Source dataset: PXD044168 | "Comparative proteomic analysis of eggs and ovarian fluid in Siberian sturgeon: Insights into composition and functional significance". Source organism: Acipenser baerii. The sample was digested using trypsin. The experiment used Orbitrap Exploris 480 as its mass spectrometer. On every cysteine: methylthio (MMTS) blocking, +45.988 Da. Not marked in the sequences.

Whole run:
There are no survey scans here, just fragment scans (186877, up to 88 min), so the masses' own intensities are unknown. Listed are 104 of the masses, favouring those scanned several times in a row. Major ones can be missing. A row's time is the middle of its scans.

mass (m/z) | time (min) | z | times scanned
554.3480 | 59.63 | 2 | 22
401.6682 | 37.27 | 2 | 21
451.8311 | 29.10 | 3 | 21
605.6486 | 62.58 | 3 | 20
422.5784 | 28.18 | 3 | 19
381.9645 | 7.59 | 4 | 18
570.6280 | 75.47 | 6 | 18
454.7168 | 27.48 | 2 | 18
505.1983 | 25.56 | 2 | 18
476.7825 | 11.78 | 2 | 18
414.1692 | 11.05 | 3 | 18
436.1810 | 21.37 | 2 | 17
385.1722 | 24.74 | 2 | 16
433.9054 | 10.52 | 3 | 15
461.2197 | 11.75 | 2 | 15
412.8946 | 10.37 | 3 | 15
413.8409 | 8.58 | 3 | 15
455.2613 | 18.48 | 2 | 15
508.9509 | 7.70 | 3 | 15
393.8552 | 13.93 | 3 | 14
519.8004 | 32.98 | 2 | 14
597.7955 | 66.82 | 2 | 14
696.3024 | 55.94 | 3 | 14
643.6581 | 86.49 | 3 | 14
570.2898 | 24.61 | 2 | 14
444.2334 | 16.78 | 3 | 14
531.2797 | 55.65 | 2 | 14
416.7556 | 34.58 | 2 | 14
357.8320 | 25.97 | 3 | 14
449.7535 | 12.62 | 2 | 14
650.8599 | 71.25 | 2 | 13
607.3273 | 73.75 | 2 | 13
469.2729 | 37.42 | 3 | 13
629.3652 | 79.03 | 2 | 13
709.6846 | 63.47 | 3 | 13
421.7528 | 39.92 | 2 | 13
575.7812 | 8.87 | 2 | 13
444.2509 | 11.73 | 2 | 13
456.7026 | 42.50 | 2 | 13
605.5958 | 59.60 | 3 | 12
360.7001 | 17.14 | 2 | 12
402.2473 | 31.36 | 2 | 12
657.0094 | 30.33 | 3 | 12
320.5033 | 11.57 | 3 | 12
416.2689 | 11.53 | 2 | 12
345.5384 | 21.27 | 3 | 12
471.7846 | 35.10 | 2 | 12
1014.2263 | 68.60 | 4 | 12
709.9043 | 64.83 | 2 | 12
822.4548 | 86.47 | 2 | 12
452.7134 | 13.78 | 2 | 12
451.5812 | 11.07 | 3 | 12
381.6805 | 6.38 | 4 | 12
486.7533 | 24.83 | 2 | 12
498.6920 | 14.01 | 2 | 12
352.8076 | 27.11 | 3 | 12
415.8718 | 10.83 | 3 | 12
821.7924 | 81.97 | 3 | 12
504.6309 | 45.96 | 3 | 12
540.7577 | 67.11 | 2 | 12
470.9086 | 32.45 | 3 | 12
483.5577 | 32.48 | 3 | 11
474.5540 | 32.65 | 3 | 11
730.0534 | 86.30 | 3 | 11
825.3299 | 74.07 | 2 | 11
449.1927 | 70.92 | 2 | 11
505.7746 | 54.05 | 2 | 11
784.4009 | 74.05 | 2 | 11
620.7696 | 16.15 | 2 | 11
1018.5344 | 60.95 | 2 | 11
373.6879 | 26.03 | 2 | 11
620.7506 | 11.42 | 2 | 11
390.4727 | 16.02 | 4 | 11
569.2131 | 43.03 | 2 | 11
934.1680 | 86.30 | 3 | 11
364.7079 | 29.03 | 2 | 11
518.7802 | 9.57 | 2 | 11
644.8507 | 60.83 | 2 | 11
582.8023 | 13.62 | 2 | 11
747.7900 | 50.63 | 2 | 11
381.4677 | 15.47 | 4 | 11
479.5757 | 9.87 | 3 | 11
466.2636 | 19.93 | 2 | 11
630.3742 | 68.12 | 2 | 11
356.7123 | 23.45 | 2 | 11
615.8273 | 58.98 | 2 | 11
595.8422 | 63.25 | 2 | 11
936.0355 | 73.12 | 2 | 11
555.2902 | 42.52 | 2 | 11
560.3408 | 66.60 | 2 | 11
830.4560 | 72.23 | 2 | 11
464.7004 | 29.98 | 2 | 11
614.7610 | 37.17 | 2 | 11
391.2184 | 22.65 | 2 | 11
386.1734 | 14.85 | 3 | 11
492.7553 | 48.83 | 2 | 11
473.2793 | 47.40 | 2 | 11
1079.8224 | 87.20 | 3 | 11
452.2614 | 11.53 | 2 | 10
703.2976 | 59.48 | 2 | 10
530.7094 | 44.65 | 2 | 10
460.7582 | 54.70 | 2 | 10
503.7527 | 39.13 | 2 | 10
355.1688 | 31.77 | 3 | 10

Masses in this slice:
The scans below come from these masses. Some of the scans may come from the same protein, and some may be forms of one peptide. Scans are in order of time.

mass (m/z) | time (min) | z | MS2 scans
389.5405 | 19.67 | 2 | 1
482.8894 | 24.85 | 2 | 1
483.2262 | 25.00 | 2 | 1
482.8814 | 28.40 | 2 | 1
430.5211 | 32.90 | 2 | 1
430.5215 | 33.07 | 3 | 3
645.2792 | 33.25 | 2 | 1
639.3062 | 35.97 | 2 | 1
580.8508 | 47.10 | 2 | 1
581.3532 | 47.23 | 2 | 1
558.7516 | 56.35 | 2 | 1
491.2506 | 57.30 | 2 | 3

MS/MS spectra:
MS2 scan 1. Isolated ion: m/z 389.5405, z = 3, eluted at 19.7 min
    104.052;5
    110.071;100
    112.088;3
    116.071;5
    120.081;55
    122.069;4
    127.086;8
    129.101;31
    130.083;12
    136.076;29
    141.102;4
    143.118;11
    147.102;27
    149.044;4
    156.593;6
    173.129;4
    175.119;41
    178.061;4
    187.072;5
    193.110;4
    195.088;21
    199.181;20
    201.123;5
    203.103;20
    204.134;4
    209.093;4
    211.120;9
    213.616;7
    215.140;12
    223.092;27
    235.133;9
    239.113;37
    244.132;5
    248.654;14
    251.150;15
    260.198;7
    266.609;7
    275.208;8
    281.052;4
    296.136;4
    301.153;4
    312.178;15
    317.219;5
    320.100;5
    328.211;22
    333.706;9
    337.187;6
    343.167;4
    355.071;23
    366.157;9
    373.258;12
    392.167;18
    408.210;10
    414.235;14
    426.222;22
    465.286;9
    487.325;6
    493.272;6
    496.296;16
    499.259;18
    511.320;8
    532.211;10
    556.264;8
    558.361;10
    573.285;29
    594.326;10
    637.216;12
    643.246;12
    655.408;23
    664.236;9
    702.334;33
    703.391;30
Candidate: THLLEFNHR
Certainty: confident
Peak annotations:
mz,ion
175.119,y1
312.178,y2
156.593,y2++
426.222,y3
213.616,y3++
573.285,y4
702.334,y5
408.210,y6++
239.113,b2
465.286,b4
594.326,b5
556.264,y4-NH3
211.120,a2
110.071,imm(H)
112.088,imm(R-NH3)
120.081,imm(F)

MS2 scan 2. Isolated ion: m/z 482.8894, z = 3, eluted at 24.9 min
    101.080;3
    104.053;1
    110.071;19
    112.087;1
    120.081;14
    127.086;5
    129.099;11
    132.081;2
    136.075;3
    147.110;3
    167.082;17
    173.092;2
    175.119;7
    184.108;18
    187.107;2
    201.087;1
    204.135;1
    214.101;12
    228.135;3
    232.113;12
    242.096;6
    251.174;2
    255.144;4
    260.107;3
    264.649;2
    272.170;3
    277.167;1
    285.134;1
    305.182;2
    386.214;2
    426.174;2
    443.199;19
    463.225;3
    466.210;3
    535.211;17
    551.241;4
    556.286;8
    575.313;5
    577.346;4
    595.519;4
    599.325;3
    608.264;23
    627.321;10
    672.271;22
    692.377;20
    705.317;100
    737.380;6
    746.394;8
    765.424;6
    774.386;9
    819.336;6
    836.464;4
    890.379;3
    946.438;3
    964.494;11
Candidate: RGNDIAFHCNPR selected as M+1
Certainty: confident
Peak annotations:
mz,ion
175.119,y1
272.170,y2
386.214,y3
535.211,y4
672.271,y5
819.336,y6
890.379,y7
443.199,b4
556.286,b5
627.321,b6
774.386,b7
255.144,y2-NH3
426.174,b4-NH3
599.325,a6
746.394,a7
110.071,imm(H)
112.087,imm(R-NH3)
120.081,imm(F)

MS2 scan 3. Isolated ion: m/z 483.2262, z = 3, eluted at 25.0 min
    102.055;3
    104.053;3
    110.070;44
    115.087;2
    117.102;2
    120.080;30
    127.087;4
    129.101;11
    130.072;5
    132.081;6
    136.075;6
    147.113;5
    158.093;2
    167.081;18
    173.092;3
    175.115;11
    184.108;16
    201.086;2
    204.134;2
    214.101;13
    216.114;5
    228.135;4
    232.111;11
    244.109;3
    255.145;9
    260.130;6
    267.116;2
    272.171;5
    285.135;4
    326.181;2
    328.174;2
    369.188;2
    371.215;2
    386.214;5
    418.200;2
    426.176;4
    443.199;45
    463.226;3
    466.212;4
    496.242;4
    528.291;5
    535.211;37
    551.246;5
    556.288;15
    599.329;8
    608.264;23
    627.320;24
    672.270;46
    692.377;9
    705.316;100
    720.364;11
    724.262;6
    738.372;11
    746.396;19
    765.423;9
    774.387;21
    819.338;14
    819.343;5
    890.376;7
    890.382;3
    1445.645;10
Candidate: RGNDIAFHCNPR selected as M+2
Certainty: confident
Peak annotations:
mz,ion
272.171,y2
386.214,y3
535.211,y4
672.270,y5
819.338,y6
890.376,y7
328.174,b3
443.199,b4
556.288,b5
627.320,b6
774.387,b7
158.093,y1-NH3
255.145,y2-NH3
369.188,y3-NH3
426.176,b4-NH3
528.291,a5
599.329,a6
746.396,a7
1445.645,precursor
285.135,int FH
110.070,imm(H)
120.080,imm(F)

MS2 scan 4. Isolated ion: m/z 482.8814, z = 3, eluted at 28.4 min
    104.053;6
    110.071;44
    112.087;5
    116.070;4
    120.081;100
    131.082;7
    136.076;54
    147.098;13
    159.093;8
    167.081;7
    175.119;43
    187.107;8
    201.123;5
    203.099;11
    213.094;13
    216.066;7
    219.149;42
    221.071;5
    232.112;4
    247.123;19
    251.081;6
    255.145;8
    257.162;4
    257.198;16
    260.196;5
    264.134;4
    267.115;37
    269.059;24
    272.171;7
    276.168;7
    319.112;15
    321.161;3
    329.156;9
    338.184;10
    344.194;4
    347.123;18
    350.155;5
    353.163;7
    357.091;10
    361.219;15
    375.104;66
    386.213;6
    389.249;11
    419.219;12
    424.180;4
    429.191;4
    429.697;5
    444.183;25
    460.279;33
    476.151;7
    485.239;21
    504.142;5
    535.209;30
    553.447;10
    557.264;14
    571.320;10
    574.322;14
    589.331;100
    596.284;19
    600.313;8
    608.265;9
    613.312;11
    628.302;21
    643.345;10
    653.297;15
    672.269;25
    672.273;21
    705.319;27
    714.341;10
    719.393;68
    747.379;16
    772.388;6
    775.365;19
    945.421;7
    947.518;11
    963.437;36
Candidate: RGN[Deamidated]DIAFHCNPR
Certainty: confident
Peak annotations:
mz,ion
175.119,y1
272.171,y2
386.213,y3
535.209,y4
672.269,y5
329.156,b3
444.183,b4
557.264,b5
628.302,b6
775.365,b7
255.145,y2-NH3
747.379,a7
110.071,imm(H)
112.087,imm(R-NH3)
120.081,imm(F)

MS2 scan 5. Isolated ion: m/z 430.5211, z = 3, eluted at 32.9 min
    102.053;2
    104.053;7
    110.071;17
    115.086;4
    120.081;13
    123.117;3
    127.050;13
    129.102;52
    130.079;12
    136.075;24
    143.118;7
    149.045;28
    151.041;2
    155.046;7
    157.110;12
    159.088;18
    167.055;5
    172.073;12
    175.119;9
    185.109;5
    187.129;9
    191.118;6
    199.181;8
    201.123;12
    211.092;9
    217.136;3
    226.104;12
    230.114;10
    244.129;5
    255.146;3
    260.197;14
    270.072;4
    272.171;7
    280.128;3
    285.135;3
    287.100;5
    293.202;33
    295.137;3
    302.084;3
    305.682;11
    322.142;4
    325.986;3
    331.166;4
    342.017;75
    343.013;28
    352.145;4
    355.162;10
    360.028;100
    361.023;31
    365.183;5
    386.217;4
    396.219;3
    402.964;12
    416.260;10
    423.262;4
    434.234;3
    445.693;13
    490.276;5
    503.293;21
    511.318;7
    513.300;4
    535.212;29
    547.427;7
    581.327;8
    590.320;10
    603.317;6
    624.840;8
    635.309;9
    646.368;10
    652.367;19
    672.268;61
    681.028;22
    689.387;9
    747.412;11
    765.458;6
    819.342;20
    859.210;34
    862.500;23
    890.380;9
Relative to scan 4, this peptide measures about 157.08 Da lighter. Recurring here: scan 4's y1, y2, y3, y4 and y5. Shifted by that mass: scan 4's b3 to 172.073 (b2 here), b4 to 287.100 (b3 here).
Candidate: GNDIAFHCNPR
Certainty: confident
Peak annotations:
mz,ion
175.119,y1
272.171,y2
386.217,y3
535.212,y4
672.268,y5
819.342,y6
890.380,y7
445.693,y7++
172.073,b2
287.100,b3
157.110,y1-H2O
255.146,y2-NH3
155.046,b2-NH3
270.072,b3-NH3
110.071,imm(H)
120.081,imm(F)

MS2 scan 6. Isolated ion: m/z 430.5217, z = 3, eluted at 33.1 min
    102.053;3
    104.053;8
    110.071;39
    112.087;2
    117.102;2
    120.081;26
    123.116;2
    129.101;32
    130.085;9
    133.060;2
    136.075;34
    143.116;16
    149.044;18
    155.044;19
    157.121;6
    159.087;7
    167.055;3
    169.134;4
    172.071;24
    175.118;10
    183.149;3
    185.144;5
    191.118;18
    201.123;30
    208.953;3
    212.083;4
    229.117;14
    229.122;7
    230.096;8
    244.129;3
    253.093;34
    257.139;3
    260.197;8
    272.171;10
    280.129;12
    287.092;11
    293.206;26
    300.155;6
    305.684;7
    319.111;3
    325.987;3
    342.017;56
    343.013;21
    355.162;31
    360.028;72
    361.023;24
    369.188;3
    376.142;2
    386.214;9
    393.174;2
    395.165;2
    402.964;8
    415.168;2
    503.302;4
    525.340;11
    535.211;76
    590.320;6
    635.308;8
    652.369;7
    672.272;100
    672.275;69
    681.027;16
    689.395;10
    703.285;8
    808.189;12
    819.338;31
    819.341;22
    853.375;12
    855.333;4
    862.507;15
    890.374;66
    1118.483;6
Same precursor as scan 5 and at about the same time. Shared peaks include that scan's b2, y1, y2, y3, y4, y5, y6 and y7.
Candidate: GNDIAFHCNPR
Certainty: confident
Peak annotations:
mz,ion
175.118,y1
272.171,y2
386.214,y3
535.211,y4
672.272,y5
819.338,y6
890.374,y7
1118.483,y9
172.071,b2
369.188,y3-NH3
155.044,b2-NH3
300.155,int DIA
110.071,imm(H)
112.087,imm(R-NH3)
120.081,imm(F)

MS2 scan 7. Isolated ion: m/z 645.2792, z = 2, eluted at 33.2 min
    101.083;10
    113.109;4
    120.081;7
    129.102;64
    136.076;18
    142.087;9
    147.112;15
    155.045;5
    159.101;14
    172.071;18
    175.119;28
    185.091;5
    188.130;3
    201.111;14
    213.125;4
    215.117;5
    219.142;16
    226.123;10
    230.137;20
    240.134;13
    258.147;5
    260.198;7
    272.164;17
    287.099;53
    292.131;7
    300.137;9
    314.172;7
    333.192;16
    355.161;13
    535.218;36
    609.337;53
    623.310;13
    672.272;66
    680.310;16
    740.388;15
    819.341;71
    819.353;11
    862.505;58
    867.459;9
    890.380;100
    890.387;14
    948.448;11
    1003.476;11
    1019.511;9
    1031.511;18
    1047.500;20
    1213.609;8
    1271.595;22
Same neutral mass as scan 6, at another charge and at about the same time. The peaks in common include that scan's b2, y1, y4, y5, y6 and y7.
Candidate: GNDIAFHCNPR
Certainty: confident
Peak annotations:
mz,ion
175.119,y1
535.218,y4
672.272,y5
819.341,y6
890.380,y7
1003.476,y8
172.071,b2
287.099,b3
155.045,b2-NH3
120.081,imm(F)

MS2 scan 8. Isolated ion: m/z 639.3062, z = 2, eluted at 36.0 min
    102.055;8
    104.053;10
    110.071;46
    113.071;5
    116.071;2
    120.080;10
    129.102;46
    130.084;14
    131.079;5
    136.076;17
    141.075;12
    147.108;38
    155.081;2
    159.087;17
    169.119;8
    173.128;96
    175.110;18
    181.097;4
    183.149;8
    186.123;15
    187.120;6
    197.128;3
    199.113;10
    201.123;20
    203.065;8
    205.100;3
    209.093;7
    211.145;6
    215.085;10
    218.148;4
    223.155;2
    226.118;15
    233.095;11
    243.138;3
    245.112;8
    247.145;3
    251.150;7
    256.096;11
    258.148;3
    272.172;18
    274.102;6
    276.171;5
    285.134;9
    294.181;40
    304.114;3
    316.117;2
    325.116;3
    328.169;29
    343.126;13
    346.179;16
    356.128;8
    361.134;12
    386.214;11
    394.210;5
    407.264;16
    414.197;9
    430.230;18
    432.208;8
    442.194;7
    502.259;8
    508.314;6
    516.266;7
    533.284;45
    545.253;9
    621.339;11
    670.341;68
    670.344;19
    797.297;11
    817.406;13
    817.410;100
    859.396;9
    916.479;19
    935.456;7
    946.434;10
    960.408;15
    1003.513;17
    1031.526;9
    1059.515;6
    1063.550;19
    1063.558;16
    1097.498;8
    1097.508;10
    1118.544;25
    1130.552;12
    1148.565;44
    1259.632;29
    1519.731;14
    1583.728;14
Candidate: GTDSVFHFNPR selected as M+1
Certainty: confident
Peak annotations:
mz,ion
272.172,y2
386.214,y3
533.284,y4
670.341,y5
817.410,y6
916.479,y7
1003.513,y8
502.259,y8++
1118.544,y9
274.102,b3
361.134,b4
256.096,b3-H2O
343.126,b4-H2O
442.194,b5-H2O
304.114,int TDS
110.071,imm(H)
120.080,imm(F)

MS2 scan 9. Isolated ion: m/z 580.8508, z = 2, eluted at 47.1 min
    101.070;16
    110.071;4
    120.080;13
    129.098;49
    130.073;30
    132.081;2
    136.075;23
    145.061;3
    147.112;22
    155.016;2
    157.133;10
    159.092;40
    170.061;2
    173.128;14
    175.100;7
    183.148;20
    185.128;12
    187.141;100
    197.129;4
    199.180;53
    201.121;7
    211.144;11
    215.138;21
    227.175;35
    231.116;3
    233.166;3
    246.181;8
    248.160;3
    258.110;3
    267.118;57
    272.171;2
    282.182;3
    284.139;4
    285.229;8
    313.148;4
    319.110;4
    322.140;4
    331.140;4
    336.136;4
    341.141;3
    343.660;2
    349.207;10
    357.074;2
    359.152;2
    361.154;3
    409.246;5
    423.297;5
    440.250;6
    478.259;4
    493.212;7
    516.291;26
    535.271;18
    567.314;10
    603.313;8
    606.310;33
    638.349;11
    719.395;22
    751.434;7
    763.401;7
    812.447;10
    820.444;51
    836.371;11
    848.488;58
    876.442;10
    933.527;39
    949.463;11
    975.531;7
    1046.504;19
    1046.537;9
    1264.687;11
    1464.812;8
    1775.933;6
Candidate: LLITIAGETTK selected as M+1
Certainty: confident
Peak annotations:
mz,ion
147.112,y1
248.160,y2
349.207,y3
478.259,y4
535.271,y5
606.310,y6
719.395,y7
820.444,y8
933.527,y9
227.175,b2
423.297,b4-H2O
199.180,a2
258.110,int AGE

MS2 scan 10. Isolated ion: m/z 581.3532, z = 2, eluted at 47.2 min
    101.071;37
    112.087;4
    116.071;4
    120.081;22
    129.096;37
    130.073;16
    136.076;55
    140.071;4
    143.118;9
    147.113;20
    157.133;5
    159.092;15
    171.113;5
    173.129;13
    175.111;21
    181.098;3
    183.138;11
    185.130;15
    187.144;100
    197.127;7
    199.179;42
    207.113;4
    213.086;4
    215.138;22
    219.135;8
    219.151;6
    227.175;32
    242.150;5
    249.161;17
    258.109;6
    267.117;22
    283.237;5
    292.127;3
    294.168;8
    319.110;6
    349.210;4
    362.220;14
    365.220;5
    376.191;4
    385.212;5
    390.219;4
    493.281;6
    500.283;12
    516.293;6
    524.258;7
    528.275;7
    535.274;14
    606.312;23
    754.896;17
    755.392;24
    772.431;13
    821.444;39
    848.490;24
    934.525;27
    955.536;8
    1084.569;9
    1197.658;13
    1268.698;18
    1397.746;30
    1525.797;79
Candidate: LLITIAGETTK selected as M+2
Certainty: tentative
Peak annotations:
mz,ion
147.113,y1
349.210,y3
535.274,y5
606.312,y6
227.175,b2
199.179,a2

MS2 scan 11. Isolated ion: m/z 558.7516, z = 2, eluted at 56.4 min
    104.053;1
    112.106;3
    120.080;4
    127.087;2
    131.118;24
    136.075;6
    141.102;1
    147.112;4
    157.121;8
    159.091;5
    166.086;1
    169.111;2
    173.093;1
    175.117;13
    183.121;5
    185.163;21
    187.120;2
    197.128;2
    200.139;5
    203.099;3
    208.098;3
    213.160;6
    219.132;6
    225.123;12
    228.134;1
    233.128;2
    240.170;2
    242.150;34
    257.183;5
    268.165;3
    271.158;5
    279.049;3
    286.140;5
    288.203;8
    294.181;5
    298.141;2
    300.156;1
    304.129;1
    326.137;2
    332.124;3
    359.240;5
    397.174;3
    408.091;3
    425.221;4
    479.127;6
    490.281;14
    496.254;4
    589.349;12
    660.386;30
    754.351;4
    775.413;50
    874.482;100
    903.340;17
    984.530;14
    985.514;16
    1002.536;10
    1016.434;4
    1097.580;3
Candidate: VLCEEAMFK selected as M+1
Certainty: fairly confident
Peak annotations:
mz,ion
147.112,y1
294.181,y2
425.221,y3
496.254,y4
754.351,y6
903.340,y7
1016.434,y8
213.160,b2
185.163,a2
104.053,imm(M)
120.080,imm(F)

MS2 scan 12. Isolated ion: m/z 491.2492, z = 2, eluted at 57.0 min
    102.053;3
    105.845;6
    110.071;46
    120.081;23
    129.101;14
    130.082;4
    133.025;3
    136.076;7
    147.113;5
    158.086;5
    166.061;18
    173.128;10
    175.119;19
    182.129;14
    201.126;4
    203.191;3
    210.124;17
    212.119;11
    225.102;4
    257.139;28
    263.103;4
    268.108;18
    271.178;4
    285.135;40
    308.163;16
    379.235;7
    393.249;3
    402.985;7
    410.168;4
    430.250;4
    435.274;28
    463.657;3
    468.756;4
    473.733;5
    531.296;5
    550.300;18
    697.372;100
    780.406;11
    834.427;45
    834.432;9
Candidate: FHFDFLR
Certainty: confident
Peak annotations:
mz,ion
175.119,y1
435.274,y3
550.300,y4
697.372,y5
834.427,y6
285.135,b2
271.178,y2-NH3
257.139,a2
263.103,int FD
110.071,imm(H)
120.081,imm(F)

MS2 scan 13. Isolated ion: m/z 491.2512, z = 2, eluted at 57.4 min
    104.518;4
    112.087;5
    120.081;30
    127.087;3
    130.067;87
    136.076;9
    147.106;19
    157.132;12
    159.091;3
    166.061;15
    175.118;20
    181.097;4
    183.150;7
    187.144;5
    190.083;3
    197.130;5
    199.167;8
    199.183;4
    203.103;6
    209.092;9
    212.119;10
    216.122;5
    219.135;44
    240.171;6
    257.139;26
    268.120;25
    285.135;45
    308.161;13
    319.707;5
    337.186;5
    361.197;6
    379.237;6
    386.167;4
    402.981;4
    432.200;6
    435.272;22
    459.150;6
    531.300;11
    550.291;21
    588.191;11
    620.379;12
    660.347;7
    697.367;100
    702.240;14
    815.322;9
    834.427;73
Same precursor as scan 12 and at about the same time. Shared peaks include scan 12's b2, y1, y3, y5 and y6.
Candidate: FHFDFLR
Certainty: confident
Peak annotations:
mz,ion
175.118,y1
435.272,y3
697.367,y5
834.427,y6
285.135,b2
432.200,b3
257.139,a2
112.087,imm(R-NH3)
120.081,imm(F)

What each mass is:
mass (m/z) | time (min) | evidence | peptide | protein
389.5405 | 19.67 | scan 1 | THLLEFNHR | Galectin domain-containing protein (A0AAD8G0P3)
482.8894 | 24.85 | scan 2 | RGNDIAFHCNPR selected as M+1 | Galectin domain-containing protein (A0AAD8G0P3)
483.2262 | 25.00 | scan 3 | RGNDIAFHCNPR selected as M+2 | Galectin domain-containing protein (A0AAD8G0P3)
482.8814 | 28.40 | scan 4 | RGN[Deamidated]DIAFHCNPR | Galectin domain-containing protein (A0AAD8G0P3)
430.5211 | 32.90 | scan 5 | GNDIAFHCNPR | Galectin domain-containing protein (A0AAD8G0P3)
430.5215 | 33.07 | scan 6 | GNDIAFHCNPR | Galectin domain-containing protein (A0AAD8G0P3)
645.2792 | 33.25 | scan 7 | GNDIAFHCNPR | Galectin domain-containing protein (A0AAD8G0P3)
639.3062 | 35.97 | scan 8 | GTDSVFHFNPR selected as M+1 | Galectin domain-containing protein (A0AAD8G0P3)
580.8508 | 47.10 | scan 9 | LLITIAGETTK selected as M+1 | Galectin domain-containing protein (A0AAD8G0P3)
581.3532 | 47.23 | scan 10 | LLITIAGETTK selected as M+2 (uncertain) | Galectin domain-containing protein (A0AAD8G0P3), if the peptide is right
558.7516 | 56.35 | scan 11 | VLCEEAMFK selected as M+1 | Galectin domain-containing protein (A0AAD8G0P3)
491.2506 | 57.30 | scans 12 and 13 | FHFDFLR | Galectin domain-containing protein (A0AAD8G0P3)

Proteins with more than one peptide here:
- Scans 1, 2, 3, 4, 5, 6, 7, 8, 9, 11, 12 and 13: 7 peptides of Galectin domain-containing protein (AOXY_G22521, A0AAD8G0P3, Acipenser oxyrinchus). These scans cover residues 292-302, 307-324, 361-369, 566-577 and 632-640 of its 667 residues. Scan 10 may belong here too.